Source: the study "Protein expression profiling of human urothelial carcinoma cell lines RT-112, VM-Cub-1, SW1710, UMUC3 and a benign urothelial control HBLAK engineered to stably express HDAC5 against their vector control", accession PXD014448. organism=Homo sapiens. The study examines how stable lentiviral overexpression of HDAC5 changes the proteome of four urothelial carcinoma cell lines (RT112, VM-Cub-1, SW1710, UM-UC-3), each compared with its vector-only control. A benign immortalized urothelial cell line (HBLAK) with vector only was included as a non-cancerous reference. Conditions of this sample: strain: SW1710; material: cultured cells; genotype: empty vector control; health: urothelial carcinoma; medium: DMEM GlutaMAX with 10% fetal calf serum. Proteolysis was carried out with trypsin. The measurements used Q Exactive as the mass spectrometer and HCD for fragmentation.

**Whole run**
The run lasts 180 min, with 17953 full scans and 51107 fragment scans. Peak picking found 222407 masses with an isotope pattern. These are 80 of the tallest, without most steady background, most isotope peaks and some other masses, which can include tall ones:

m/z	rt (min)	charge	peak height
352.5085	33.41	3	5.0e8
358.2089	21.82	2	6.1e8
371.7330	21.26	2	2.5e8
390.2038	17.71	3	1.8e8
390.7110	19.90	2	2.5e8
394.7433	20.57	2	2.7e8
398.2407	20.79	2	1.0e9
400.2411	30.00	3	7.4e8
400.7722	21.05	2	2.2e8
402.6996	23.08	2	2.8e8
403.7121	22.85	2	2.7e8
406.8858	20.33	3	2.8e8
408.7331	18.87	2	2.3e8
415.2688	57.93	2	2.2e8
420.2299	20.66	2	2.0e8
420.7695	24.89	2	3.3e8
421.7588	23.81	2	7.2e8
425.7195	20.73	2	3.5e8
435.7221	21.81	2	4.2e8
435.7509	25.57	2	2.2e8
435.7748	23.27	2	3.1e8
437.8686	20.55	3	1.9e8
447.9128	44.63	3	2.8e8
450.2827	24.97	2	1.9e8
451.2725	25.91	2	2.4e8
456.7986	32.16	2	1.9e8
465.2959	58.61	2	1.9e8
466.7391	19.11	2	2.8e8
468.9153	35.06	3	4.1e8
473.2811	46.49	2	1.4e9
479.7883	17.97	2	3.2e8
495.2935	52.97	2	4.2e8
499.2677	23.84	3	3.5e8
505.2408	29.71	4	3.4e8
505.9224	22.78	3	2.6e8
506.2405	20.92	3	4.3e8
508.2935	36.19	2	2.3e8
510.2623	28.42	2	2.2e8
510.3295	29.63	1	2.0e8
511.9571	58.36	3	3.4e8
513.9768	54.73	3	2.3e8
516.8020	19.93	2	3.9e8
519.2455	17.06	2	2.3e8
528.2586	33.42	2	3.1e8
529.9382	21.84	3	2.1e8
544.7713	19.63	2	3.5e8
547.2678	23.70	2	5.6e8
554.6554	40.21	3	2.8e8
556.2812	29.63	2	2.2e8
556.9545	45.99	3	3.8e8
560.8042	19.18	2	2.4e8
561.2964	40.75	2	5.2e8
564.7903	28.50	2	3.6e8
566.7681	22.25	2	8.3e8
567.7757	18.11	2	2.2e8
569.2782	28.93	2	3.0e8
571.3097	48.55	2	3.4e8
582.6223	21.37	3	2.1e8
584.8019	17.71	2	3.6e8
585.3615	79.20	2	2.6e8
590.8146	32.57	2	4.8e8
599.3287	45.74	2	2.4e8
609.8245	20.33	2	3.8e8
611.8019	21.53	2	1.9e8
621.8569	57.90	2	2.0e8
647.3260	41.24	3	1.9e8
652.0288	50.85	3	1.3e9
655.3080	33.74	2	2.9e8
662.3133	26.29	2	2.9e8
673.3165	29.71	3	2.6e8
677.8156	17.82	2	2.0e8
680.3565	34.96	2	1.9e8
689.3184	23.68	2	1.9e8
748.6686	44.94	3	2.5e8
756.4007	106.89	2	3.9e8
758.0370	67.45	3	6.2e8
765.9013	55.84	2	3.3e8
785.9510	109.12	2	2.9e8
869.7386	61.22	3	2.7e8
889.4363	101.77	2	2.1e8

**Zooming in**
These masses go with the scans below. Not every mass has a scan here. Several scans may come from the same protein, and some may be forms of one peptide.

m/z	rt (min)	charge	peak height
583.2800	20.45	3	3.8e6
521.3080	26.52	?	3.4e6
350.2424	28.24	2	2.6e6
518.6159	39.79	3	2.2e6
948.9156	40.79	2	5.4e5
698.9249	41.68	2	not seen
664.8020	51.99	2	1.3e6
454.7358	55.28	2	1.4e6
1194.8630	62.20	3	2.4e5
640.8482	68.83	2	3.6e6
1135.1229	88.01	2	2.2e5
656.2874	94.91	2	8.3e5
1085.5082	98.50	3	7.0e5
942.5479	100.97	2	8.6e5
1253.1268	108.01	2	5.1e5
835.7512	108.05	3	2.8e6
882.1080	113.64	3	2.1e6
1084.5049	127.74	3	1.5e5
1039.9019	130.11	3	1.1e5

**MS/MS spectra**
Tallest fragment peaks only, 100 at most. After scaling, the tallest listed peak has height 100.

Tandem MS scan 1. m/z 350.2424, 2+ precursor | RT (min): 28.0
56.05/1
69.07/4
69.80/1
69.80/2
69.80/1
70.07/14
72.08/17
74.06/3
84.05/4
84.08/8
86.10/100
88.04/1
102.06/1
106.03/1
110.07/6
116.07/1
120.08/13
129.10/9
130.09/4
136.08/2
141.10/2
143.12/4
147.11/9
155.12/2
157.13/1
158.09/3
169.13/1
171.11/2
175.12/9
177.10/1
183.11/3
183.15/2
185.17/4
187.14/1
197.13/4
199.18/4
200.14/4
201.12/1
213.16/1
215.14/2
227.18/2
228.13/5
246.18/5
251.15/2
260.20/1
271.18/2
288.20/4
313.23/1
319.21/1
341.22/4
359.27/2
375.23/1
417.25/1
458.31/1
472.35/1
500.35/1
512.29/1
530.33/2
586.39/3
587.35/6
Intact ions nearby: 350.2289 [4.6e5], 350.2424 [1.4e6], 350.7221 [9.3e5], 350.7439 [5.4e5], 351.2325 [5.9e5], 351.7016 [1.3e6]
Fragment matches:
- y1 +K, 147.11
- y2 +L, 260.20
- y3 +V, 359.27
- y4 +L, 472.35
- b2 +VA, 171.11
- b3 +G, 228.13
- b4 +L, 341.22
- y1-H2O, 129.10
- y1-NH3, 130.09
- a2, 143.12
- a3, 200.14
- a4, 313.23
- internal-LV-CO, 185.17
- internal-LV, 213.16
- imm(V), 72.08
- imm(K-NH3), 84.08
- imm(L/I), 86.10
Call: VAGLVLK
Confidence in the match: 90%
Protein: LisH domain-containing protein ARMC9 (ARMC9, Q7Z3E5)

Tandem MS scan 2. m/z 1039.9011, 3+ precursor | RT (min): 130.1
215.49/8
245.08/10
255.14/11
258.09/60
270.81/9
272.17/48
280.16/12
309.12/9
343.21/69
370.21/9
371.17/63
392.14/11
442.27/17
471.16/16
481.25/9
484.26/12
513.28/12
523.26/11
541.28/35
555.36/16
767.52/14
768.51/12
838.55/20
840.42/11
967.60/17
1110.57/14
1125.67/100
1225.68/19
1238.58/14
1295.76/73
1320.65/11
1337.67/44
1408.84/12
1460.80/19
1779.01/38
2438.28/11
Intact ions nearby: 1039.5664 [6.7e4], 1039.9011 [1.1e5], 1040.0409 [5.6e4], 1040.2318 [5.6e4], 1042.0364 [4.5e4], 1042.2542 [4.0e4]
Fragment matches:
- y2 +PR, 272.17
- y3 +A, 343.21
- y4 +V, 442.27
- y5 +L, 555.36
- y7 +LV, 767.52
- y8 +A, 838.55
- y9 +E, 967.60
- y11 +SA, 1125.67
- y13 +GI, 1295.76
- y14 +L, 1408.84
- y17 +PC(cam)L, 1779.01
- b5, 370.21
- b14, 1238.58
- b15 +V, 1337.67
- y2-NH3, 255.14
- b6-NH3, 481.25
- b15-NH3, 1320.65
- internal-PC(cam), 258.09
- internal-PC(cam)L, 371.17
- internal-PC(cam)LL, 484.26
- internal-PC(cam)LLG, 541.28
Call: VAAGAQASGPEGIEVPC(cam)LLGISAEALVLVAPR at M+2
Confidence in the match: 90%
Protein: Signal-induced proliferation-associated protein 1 (SIPA1, Q96FS4)

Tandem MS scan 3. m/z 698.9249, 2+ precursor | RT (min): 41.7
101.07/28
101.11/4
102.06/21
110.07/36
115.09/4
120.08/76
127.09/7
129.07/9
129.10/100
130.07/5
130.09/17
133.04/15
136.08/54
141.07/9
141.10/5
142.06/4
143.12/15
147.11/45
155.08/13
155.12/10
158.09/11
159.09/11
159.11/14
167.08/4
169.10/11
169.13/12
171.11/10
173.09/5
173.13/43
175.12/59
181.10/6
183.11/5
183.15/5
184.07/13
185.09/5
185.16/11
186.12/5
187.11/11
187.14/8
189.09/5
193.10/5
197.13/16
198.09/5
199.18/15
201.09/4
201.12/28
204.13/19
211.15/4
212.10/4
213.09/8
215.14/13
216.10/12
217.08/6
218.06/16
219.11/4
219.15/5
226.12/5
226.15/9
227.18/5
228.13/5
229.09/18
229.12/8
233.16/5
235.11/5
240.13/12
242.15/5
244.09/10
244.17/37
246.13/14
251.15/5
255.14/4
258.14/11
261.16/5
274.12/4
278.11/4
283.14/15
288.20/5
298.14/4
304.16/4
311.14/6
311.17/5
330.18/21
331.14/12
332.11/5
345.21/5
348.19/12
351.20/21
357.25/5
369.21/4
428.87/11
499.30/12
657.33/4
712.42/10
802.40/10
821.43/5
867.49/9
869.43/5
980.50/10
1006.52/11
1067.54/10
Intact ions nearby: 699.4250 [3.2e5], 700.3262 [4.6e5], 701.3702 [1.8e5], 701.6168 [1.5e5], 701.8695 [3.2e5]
Fragment matches:
- y1 +K, 147.11
- y2 +P, 244.17
- y3 +T, 345.21
- b2 +KE, 258.14
- b6, 712.42
- y1-H2O, 129.10
- y1-NH3, 130.09
- y2-H2O, 226.15
- b2-H2O, 240.13
- a1, 101.11
- imm(Q), 101.07
- imm(E), 102.06
Call: KEVELIIQVTPK
Confidence in the match: 90%
Protein: Vascular cell adhesion protein 1 (VCAM1, P19320)

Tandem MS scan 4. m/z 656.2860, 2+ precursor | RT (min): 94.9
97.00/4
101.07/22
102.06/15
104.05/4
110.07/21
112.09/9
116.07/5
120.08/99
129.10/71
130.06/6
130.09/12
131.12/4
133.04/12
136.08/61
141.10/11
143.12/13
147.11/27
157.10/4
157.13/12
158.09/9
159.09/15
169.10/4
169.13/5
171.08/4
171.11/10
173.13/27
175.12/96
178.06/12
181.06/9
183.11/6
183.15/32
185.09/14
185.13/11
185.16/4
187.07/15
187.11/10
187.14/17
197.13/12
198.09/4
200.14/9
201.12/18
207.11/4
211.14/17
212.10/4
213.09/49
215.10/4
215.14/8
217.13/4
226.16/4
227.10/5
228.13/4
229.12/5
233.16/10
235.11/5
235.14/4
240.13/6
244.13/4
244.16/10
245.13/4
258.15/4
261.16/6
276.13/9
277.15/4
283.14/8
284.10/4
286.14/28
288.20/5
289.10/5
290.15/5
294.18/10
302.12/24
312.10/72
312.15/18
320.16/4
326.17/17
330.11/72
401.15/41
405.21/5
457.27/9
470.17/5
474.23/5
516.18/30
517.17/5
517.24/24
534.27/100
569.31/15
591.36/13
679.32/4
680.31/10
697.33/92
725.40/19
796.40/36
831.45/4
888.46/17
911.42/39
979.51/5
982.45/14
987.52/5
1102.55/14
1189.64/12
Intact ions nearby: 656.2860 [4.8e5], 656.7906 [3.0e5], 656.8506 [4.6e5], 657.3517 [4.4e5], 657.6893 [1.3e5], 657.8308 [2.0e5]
Fragment matches:
- y1 +R, 175.12
- y2 +D, 290.15
- y4 +PF, 534.27
- y5 +Y, 697.33
- y6 +V, 796.40
- y7 +D, 911.42
- y8 +A, 982.45
- b3 +C(pyrocam)SV, 330.11
- b4 +A, 401.15
- b5 +D, 516.18
- y1-NH3, 158.09
- y4-NH3, 517.24
- y5-H2O, 679.32
- b3-H2O, 312.10
- a3, 302.12
- internal-VA-CO, 143.12
- internal-SV-H2O, 169.10
- internal-VA, 171.11
- internal-AD, 187.07
- internal-SV, 187.11
- internal-DV, 215.10
- internal-PF-CO, 217.13
- internal-SVA-H2O, 240.13
- internal-PF, 245.13
- internal-SVA, 258.15
- internal-VAD, 286.14
- imm(R-NH3), 112.09
- imm(F), 120.08
- imm(Y), 136.08
Call: C(pyrocam)SVADVYPFDR
Confidence in the match: 70%
Other candidates: something unlisted, probability 30%
Protein: Vascular cell adhesion protein 1 (VCAM1, P19320), if the peptide is right

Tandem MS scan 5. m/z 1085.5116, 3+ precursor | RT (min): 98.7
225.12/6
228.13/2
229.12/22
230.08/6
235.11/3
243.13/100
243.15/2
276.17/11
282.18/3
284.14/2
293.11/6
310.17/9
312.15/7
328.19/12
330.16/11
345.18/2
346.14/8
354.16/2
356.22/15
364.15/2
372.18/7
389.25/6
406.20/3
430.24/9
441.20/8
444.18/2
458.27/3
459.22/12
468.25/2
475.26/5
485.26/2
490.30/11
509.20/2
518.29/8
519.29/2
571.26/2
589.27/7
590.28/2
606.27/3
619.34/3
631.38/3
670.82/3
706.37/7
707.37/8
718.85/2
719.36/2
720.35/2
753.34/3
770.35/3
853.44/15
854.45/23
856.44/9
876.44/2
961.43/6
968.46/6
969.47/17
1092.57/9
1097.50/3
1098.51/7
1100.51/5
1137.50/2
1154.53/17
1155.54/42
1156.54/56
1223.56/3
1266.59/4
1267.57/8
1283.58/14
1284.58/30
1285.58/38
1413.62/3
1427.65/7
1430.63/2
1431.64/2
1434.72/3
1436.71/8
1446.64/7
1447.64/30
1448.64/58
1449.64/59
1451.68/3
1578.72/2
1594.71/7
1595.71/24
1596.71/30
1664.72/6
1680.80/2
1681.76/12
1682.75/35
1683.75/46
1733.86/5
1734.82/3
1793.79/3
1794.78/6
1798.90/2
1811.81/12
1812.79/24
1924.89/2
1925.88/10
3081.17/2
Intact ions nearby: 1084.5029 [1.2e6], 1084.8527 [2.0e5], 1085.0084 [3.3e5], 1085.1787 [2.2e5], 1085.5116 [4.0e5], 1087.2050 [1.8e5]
Fragment matches: nothing assigned
Call: unidentified

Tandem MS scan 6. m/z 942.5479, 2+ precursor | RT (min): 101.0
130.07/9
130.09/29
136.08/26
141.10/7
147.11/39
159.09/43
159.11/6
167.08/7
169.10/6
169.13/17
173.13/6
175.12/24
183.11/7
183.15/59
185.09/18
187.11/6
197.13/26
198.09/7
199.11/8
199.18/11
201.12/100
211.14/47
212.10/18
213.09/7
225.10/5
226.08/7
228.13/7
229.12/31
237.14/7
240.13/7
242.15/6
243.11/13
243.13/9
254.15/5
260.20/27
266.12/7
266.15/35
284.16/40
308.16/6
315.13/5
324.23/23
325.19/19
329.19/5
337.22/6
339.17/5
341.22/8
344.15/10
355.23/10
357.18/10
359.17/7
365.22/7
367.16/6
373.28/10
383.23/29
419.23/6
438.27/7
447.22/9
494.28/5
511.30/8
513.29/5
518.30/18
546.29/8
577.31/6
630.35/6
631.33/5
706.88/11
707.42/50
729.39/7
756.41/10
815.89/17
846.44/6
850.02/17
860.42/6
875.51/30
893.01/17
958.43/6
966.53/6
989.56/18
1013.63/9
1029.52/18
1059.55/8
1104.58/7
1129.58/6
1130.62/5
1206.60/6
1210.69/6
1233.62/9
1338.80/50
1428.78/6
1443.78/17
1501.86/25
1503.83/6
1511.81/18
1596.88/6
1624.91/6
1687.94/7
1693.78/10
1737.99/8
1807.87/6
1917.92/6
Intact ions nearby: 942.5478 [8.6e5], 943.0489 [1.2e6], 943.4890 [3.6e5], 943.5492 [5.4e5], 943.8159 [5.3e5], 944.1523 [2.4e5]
Fragment matches:
- y1 +K, 147.11
- y2 +L, 260.20
- y3 +L, 373.28
- y8, 1013.63
- y11 +PLD, 1338.80
- y12 +Y, 1501.86
- y15^2 +PSV, 893.01
- b2 +VP, 197.13
- b3 +S, 284.16
- b4 +V, 383.23
- b5 +Y, 546.29
- b13, 1511.81
- b13^2, 756.41
- b14 +L, 1624.91
- b15 +L, 1737.99
- y1-NH3, 130.09
- b3-H2O, 266.15
- b4-H2O, 365.22
- a2, 169.13
- a4, 355.23
- a5, 518.30
- internal-PSVY, 447.22
- imm(Y), 136.08
Call: VPSVYPLDRLEIELLK
Confidence in the match: 99%
Protein: Vascular cell adhesion protein 1 (VCAM1, P19320)

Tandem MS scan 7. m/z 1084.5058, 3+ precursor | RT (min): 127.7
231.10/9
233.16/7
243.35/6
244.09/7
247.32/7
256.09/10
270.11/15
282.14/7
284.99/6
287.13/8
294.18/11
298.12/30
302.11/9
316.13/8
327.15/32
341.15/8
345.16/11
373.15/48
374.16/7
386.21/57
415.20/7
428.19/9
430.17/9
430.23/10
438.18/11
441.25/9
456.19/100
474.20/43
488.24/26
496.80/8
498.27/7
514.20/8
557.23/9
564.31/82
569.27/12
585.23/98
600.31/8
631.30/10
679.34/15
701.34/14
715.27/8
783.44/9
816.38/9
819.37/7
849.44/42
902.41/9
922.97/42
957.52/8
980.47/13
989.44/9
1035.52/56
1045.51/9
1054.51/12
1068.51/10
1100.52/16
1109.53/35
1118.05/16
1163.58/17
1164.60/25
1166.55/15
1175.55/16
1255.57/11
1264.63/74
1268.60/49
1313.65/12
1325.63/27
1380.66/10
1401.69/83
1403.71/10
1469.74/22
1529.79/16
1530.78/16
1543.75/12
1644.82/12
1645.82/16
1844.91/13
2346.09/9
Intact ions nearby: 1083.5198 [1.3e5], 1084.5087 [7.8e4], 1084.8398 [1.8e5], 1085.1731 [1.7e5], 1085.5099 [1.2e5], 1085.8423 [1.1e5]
Fragment matches:
- y4, 564.31
- y5 +D, 679.34
- y7 +GI, 849.44
- y8 +W, 1035.52
- y9 +Q, 1163.58
- y10 +T, 1264.63
- y11 +H, 1401.69
- y11^2, 701.34
- y12 +K, 1529.79
- y13 +D, 1644.82
- y15 +SL, 1844.91
- y15^2, 922.97
- y16^2 +D, 980.47
- y18^2 +QF, 1118.05
- y19^2 +D, 1175.55
- y20^2 +W, 1268.60
- b2 +(ac)-SW, 316.13
- b3 +G, 373.15
- b4 +T, 474.20
- b7 +ELW, 902.41
- y2-NH3, 287.13
- y17-NH3^2, 1045.51
- y18-NH3^2, 1109.53
- y19-H2O^2, 1166.55
- y22-H2O^2, 1380.66
- b2-H2O, 298.12
- b4-H2O, 456.19
- b5-H2O, 585.23
- a3, 345.16
- internal-TE, 231.10
- internal-WD, 302.11
- y13+i, 1645.82
Call: (ac)-SWGTELWDQFDSLDKHTQWGIDFLER
Confidence in the match: 99%
Protein: Formin-binding protein 1-like (FNBP1L, Q5T0N5)

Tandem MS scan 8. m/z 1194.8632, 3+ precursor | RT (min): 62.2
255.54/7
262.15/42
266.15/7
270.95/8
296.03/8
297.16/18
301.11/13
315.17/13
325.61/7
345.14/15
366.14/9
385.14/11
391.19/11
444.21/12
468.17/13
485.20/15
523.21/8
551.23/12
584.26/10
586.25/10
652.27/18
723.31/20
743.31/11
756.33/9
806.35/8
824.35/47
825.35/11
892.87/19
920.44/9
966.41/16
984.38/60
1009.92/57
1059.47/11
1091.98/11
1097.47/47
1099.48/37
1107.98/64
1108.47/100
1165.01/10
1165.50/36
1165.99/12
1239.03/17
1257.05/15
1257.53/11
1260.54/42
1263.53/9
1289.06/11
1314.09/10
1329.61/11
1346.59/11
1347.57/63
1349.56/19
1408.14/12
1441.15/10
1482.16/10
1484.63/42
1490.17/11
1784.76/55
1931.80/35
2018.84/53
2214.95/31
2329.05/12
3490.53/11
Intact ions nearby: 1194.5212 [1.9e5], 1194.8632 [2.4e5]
Fragment matches:
- y2 +SR, 262.15
- y3 +E, 391.19
- y4 +C(cam), 551.23
- y5 +T, 652.27
- y6 +A, 723.31
- y7 +T, 824.35
- y8 +C(cam), 984.38
- y9 +L, 1097.47
- y10 +Y, 1260.54
- y11 +S, 1347.57
- y12 +H, 1484.63
- y15 +GNE, 1784.76
- y15^2, 892.87
- y16 +F, 1931.80
- y16^2, 966.41
- y17 +S, 2018.84
- y17^2, 1009.92
- y18^2 +V, 1059.47
- y19 +P, 2214.95
- y19^2, 1107.98
- y20^2 +N, 1165.01
- y22^2 +TM(ox), 1289.06
- y26^2, 1490.17
- b3 +VTN, 315.17
- b4 +E, 444.21
- y7-H2O, 806.35
- y19-NH3^2, 1099.48
- y22-CH4SO^2, 1257.05
- b3-H2O, 297.16
- b6-H2O, 584.26
- b13-NH3, 1349.56
- internal-NEG, 301.11
- internal-TNE, 345.14
- y20^2+i, 1165.50
Call: VTNEGTTSTLTM(ox)NPVSFGNEHSYLC(cam)TATC(cam)ESR at M+2
Confidence in the match: 70%
Other candidates: VTNEGTTSTLTM(ox)N(deam)PVSFGNEHSYLC(cam)TATC(cam)ESR at M+1, probability 25%
The 1 Da shift has two readings: isotope or deamidation.
Protein: Vascular cell adhesion protein 1 (VCAM1, P19320)

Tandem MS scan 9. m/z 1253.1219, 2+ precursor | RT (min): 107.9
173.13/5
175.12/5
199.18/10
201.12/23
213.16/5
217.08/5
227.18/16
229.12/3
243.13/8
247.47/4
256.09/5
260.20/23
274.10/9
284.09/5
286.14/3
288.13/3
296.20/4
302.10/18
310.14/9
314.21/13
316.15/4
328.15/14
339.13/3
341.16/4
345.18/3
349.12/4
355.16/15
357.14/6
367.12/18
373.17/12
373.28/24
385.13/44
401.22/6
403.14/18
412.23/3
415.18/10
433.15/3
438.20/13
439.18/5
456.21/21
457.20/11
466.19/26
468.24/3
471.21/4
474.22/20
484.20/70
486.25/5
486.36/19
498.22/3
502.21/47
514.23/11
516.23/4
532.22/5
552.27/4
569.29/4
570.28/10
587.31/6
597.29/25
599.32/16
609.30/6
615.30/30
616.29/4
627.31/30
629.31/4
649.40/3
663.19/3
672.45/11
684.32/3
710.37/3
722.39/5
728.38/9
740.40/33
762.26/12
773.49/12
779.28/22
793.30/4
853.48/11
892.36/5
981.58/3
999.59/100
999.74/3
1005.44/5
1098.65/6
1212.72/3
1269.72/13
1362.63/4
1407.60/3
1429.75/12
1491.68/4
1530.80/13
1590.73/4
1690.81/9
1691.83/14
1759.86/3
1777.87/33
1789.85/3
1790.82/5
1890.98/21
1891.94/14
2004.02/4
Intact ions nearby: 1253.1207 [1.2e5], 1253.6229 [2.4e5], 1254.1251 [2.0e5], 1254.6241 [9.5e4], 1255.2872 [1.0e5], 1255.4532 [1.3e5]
Fragment matches:
- y2 +LK, 260.20
- y3 +I, 373.28
- y4 +I, 486.36
- y5 +W, 672.45
- y6 +T, 773.49
- y8 +PE, 999.59
- y9 +V, 1098.65
- y11 +GN, 1269.72
- y12 +C(cam), 1429.75
- y13 +T, 1530.80
- y14 +C(cam), 1690.81
- y15 +S, 1777.87
- y17 +II, 2004.02
- b3 +EGD, 302.10
- b4 +T, 403.14
- b5 +V, 502.21
- b6 +I, 615.30
- b7 +I, 728.38
- b13, 1407.60
- y8-H2O, 981.58
- y15-H2O, 1759.86
- b3-H2O, 284.09
- b4-H2O, 385.13
- b5-H2O, 484.20
- b6-H2O, 597.29
- b7-H2O, 710.37
- a3, 274.10
- a5, 474.22
- a6, 587.31
- internal-TV-CO, 173.13
- internal-II-CO, 199.18
- internal-TV, 201.12
- internal-VI, 213.16
- internal-DT, 217.08
- internal-II, 227.18
- internal-TW, 288.13
- internal-TVI-H2O, 296.20
- internal-PET-H2O, 310.14
- internal-TVI, 314.21
- internal-DTV, 316.15
- internal-PET, 328.15
- internal-SC(cam)T, 349.12
- internal-GDTV, 373.17
- internal-TWI, 401.22
- internal-TC(cam)GN, 433.15
- internal-PETW, 514.23
- internal-PETWI, 627.31
- internal-PETWII, 740.40
Call: EGDTVIISC(cam)TC(cam)GNVPETWIILK
Confidence in the match: 99%
Protein: Vascular cell adhesion protein 1 (VCAM1, P19320)

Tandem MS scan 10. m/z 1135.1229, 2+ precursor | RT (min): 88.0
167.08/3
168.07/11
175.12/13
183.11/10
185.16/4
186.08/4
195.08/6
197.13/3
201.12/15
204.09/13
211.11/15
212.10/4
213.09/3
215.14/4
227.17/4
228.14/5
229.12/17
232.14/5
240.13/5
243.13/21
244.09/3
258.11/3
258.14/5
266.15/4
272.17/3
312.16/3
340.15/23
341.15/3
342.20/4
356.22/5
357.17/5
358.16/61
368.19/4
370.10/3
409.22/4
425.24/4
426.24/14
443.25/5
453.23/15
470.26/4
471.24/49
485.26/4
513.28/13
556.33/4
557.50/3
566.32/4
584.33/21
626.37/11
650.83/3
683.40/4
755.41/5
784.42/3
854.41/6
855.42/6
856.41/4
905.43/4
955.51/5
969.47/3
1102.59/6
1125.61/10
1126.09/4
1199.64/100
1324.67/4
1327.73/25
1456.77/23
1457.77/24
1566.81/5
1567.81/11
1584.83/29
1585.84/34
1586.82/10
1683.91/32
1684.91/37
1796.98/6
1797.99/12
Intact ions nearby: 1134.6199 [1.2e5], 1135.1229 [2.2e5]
Fragment matches:
- y1 +R, 175.12
- y2 +P, 272.17
- y4 +PG, 426.24
- y5 +S, 513.28
- y6 +I, 626.37
- y7 +E, 755.41
- y9 +TV, 955.51
- y10 +F, 1102.59
- y11 +P, 1199.64
- y12 +K, 1327.73
- y13 +E, 1456.77
- y14 +Q, 1584.83
- y15 +V, 1683.91
- y16 +I, 1796.98
- b2 +EV, 229.12
- b3 +E, 358.16
- b4 +L, 471.24
- b5 +I, 584.33
- b6 +V, 683.40
- y4-NH3, 409.22
- y14-H2O, 1566.81
- y14-NH3, 1567.81
- y14-NH3^2, 784.42
- b2-H2O, 211.11
- b3-H2O, 340.15
- b4-H2O, 453.23
- b5-H2O, 566.32
- a2, 201.12
- a4, 443.25
- a5, 556.33
- parent-NH3^2, 1125.61
- internal-EL-CO, 215.14
- internal-LI, 227.17
- internal-VQ, 228.14
- internal-EK-H2O, 240.13
- internal-EL, 243.13
- internal-QE, 258.11
- internal-EK, 258.14
- internal-VEL, 342.20
- internal-ELI, 356.22
- internal-IVQE, 470.26
- y13+i, 1457.77
- y14+i, 1585.84
- y15+i, 1684.91
- y16+i, 1797.99
Call: EVELIVQEKPFTVEISPGPR at M+2
Confidence in the match: 99%
Protein: Vascular cell adhesion protein 1 (VCAM1, P19320)

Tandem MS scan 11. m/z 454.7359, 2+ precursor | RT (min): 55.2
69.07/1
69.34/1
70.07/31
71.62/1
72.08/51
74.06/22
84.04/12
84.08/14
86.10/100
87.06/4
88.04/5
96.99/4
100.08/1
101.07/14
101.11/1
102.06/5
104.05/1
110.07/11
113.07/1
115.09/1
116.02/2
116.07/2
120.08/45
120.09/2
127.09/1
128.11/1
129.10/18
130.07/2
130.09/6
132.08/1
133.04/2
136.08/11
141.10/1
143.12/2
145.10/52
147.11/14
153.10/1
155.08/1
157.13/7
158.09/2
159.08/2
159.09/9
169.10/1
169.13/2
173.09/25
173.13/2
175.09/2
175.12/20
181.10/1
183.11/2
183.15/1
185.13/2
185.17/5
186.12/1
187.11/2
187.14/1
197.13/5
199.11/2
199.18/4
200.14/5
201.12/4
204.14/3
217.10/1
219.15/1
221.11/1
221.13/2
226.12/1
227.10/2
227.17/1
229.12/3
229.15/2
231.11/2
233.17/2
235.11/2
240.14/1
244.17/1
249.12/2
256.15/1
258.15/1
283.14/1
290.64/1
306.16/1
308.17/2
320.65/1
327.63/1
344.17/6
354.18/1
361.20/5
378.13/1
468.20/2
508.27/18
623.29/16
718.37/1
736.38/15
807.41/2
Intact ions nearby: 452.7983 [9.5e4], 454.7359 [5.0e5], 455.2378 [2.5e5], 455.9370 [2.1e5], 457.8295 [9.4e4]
Fragment matches:
- y1 +R, 175.12
- y2 +W, 361.20
- y3 +F, 508.27
- y4 +D, 623.29
- y5 +L, 736.38
- b2 +TA, 173.09
- y1-NH3, 158.09
- y2-NH3, 344.17
- y5-H2O, 718.37
- b2-H2O, 155.08
- a1, 74.06
- a2, 145.10
- internal-AL-CO, 157.13
- internal-AL, 185.13
- internal-LD-CO, 201.12
- internal-LD, 229.12
- imm(L/I), 86.10
- imm(D), 88.04
- imm(F), 120.08
- imm(W), 159.09
Call: TALDFWR
Confidence in the match: 99%
Protein: Torsin-1B (TOR1B, O14657)

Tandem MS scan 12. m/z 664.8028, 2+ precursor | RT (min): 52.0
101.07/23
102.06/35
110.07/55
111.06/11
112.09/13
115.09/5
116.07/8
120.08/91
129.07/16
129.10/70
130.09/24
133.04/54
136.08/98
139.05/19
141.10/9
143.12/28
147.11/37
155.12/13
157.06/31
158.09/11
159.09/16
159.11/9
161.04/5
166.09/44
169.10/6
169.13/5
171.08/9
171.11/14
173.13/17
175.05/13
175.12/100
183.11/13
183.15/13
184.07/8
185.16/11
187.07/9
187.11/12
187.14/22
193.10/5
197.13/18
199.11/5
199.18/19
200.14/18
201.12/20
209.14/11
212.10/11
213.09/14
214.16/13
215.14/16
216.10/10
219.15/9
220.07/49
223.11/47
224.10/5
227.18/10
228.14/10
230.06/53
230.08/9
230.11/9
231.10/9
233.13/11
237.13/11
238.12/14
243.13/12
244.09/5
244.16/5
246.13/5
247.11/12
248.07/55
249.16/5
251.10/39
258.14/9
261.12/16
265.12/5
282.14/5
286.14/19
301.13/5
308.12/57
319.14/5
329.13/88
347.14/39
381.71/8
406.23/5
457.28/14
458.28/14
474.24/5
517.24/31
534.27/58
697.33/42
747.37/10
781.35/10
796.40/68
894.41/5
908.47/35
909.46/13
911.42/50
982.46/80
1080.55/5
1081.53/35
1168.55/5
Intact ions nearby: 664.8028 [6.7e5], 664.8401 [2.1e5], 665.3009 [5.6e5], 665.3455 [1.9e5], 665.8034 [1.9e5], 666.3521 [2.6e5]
Fragment matches:
- y1 +R, 175.12
- y4 +PFD, 534.27
- y5 +Y, 697.33
- y6 +V, 796.40
- y7 +D, 911.42
- y8 +A, 982.46
- y9 +V, 1081.53
- y10 +S, 1168.55
- b2 +C(cam)S, 248.07
- b3 +V, 347.14
- y1-NH3, 158.09
- y4-NH3, 517.24
- b2-H2O, 230.06
- b3-H2O, 329.13
- a1, 133.04
- a2, 220.07
- a3, 319.14
- internal-VA-CO, 143.12
- internal-SV-CO, 159.11
- internal-SV-H2O, 169.10
- internal-VA, 171.11
- internal-AD, 187.07
- internal-SV, 187.11
- internal-YP-CO, 233.13
- internal-SVA, 258.14
- internal-YP, 261.12
- internal-VAD, 286.14
- imm(R-NH3), 112.09
- imm(F), 120.08
- imm(Y), 136.08
Call: C(cam)SVADVYPFDR
Confidence in the match: 99%
Protein: Vascular cell adhesion protein 1 (VCAM1, P19320)

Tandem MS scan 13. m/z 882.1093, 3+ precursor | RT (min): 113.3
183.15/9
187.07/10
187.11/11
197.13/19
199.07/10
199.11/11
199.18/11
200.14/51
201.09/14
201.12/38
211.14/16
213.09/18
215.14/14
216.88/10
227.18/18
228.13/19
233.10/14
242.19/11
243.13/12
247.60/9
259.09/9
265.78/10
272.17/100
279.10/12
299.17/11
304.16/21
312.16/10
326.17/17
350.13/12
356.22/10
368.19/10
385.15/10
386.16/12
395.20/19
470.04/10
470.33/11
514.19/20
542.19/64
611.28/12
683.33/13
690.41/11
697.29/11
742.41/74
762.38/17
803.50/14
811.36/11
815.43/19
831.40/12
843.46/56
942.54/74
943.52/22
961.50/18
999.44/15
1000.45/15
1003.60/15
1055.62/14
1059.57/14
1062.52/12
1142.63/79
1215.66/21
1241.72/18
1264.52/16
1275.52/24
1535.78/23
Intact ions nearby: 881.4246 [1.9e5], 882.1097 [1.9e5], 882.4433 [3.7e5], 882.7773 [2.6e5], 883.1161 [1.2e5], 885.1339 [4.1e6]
Fragment matches:
- y6, 742.41
- y7 +T, 843.46
- y8 +V, 942.54
- y9 +I, 1055.62
- y10 +S, 1142.63
- y11 +V, 1241.72
- b4, 542.19
- b10, 1275.52
- a2, 199.07
- a4, 514.19
Call: (pyro)-QDEWIKFDDDKVSIVTPEDILR
Confidence in the match: 90%
Protein: Ubiquitin carboxyl-terminal hydrolase 14 (USP14, P54578)

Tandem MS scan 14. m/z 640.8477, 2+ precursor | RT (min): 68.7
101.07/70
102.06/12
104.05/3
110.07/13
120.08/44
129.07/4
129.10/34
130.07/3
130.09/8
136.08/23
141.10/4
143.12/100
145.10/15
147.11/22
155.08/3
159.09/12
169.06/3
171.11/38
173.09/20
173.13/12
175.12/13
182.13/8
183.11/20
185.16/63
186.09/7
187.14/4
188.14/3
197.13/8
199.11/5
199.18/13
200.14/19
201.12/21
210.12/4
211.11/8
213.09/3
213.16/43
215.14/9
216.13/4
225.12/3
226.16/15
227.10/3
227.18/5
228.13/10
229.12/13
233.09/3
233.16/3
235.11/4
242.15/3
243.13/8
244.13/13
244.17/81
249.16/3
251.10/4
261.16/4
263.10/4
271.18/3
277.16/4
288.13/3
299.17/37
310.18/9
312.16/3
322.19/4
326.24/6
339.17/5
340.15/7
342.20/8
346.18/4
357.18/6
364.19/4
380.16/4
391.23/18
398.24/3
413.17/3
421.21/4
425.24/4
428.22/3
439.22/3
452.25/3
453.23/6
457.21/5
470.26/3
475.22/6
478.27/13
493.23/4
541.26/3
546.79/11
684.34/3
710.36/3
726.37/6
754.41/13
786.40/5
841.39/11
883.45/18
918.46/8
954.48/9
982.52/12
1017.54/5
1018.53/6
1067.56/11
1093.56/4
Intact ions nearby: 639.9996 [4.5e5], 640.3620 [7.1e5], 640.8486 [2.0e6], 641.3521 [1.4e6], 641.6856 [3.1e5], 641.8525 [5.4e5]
Fragment matches:
- y1 +K, 147.11
- y2 +P, 244.17
- y3 +F, 391.23
- y4 +S, 478.27
- y6 +IY, 754.41
- y7 +E, 883.45
- y8 +V, 982.52
- b2 +GI, 171.11
- b3 +Q, 299.17
- b4 +V, 398.24
- y1-H2O, 129.10
- y1-NH3, 130.09
- y2-H2O, 226.16
- y9-NH3, 1093.56
- y9-H2O^2, 546.79
- b7-NH3, 786.40
- a2, 143.12
- a3, 271.18
- internal-QVE-H2O, 339.17
- internal-VEI, 342.20
- internal-IYS-H2O, 346.18
- internal-QVE, 357.18
- internal-IYS, 364.19
- internal-IQVE, 470.26
- internal-EIYS, 493.23
- imm(Q), 101.07
- imm(E), 102.06
- imm(F), 120.08
- imm(Y), 136.08
Call: GIQVEIYSFPK
Confidence in the match: 99%
Protein: Vascular cell adhesion protein 1 (VCAM1, P19320)

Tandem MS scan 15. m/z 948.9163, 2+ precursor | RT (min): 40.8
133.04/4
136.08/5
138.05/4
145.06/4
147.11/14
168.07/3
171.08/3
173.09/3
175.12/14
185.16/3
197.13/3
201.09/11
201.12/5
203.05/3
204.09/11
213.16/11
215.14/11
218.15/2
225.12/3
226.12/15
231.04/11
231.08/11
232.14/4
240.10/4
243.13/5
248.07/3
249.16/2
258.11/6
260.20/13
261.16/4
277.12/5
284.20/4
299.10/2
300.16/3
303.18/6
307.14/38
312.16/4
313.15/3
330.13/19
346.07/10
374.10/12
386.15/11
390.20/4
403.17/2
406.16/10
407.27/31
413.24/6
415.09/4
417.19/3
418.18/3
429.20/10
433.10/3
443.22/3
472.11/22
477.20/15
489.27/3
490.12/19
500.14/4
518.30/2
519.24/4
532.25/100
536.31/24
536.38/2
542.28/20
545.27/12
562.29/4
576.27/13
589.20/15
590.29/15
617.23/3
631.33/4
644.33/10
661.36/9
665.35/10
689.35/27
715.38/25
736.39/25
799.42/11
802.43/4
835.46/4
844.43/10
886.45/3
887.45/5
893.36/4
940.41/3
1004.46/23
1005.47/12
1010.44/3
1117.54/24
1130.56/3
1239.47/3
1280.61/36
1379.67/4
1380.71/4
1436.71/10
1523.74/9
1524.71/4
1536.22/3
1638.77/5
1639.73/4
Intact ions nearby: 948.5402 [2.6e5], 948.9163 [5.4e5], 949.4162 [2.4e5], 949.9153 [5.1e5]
Fragment matches:
- y1 +R, 175.12
- y2 +G, 232.14
- y3 +A, 303.18
- y5 +NQ, 545.27
- y7 +GI, 715.38
- y8 +E, 844.43
- y9 +C(cam), 1004.46
- y10 +L, 1117.54
- y11 +Y, 1280.61
- y12 +V, 1379.67
- y13 +G, 1436.71
- y14 +S, 1523.74
- y15 +D, 1638.77
- b3 +M(ox)E(-h2o)D, 374.10
- b6 +SGV, 617.23
- b8 +YL, 893.36
- b11 +C(cam)EG, 1239.47
- b5-H2O, 500.14
- a2, 231.08
- parent-NH3^2, 940.41
- internal-EGI, 300.16
- internal-LC(cam)E, 403.17
- imm(C(cam)), 133.04
- imm(Y), 136.08
Call: M(ox)E(-h2o)DSGVYLC(cam)EGINQAGR
Confidence in the match: 70%
Other candidates: M(ox)ED(-h2o)SGVYLC(cam)EGINQAGR, probability 20%
The peaks do not settle the modification site.
Protein: Vascular cell adhesion protein 1 (VCAM1, P19320)

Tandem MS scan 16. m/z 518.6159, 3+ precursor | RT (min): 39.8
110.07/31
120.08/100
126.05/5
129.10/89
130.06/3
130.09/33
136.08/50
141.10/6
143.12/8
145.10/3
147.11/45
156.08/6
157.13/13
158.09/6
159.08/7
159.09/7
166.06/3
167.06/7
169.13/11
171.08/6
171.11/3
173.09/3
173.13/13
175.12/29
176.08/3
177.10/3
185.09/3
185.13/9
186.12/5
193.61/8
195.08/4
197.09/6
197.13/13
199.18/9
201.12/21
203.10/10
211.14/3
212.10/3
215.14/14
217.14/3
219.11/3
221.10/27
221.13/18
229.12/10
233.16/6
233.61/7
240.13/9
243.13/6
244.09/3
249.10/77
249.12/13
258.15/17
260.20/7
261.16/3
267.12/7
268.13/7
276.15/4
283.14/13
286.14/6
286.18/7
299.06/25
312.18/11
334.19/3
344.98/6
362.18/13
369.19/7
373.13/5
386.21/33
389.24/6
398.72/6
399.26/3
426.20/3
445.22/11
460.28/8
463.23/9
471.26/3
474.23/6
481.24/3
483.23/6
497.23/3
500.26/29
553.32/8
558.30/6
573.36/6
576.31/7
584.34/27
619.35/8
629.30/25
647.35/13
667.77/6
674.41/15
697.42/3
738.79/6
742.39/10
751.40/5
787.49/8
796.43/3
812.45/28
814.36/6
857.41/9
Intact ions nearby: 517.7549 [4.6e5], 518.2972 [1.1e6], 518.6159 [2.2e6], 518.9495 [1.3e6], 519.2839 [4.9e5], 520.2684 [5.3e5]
Fragment matches:
- y1 +R, 175.12
- y3 +PN, 386.21
- y3^2, 193.61
- y4 +N, 500.26
- y5 +E, 629.30
- y6 +I, 742.39
- y7 +D, 857.41
- b2 +KG, 186.12
- b5 +VEG, 471.26
- b6 +L, 584.34
- b7 +I, 697.42
- b8 +D, 812.45
- y1-NH3, 158.09
- y3-NH3, 369.19
- y4-NH3, 483.23
Call: KGVEGLIDIENPNR
Confidence in the match: 99%
Protein: 28 kDa heat- and acid-stable phosphoprotein (PDAP1, Q13442)

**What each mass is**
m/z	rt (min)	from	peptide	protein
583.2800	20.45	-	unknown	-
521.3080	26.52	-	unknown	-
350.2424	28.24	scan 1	VAGLVLK	ARMC9
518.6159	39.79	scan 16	KGVEGLIDIENPNR	PDAP1
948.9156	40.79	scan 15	M(ox)E(-h2o)DSGVYLC(cam)EGINQAGR (site uncertain)	VCAM1
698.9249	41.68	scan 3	KEVELIIQVTPK	VCAM1
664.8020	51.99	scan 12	C(cam)SVADVYPFDR	VCAM1
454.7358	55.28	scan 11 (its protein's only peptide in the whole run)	TALDFWR	TOR1B (rests on one peptide)
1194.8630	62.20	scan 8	VTNEGTTSTLTM(ox)NPVSFGNEHSYLC(cam)TATC(cam)ESR at M+2 (uncertain)	VCAM1
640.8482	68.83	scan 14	GIQVEIYSFPK	VCAM1
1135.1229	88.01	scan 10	EVELIVQEKPFTVEISPGPR at M+2	VCAM1
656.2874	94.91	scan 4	C(pyrocam)SVADVYPFDR (uncertain)	VCAM1, if the peptide is right
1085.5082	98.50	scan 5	unknown	-
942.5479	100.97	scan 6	VPSVYPLDRLEIELLK	VCAM1
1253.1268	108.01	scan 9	EGDTVIISC(cam)TC(cam)GNVPETWIILK	VCAM1
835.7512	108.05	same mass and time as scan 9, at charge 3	EGDTVIISC(cam)TC(cam)GNVPETWIILK	VCAM1
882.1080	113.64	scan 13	(pyro)-QDEWIKFDDDKVSIVTPEDILR	USP14
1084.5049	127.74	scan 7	(ac)-SWGTELWDQFDSLDKHTQWGIDFLER	FNBP1L
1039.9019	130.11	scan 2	VAAGAQASGPEGIEVPC(cam)LLGISAEALVLVAPR at M+2	SIPA1

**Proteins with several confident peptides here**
- Scans 3, 6, 8, 9, 10, 12, 14 and 15: 8 peptides of Vascular cell adhesion protein 1 (VCAM1, P19320). These scans cover residues 71-102, 107-117, 137-147, 303-322, 427-442, 571-587, 590-601 and 615-636 of its 739 residues. Scan 4 may belong here too.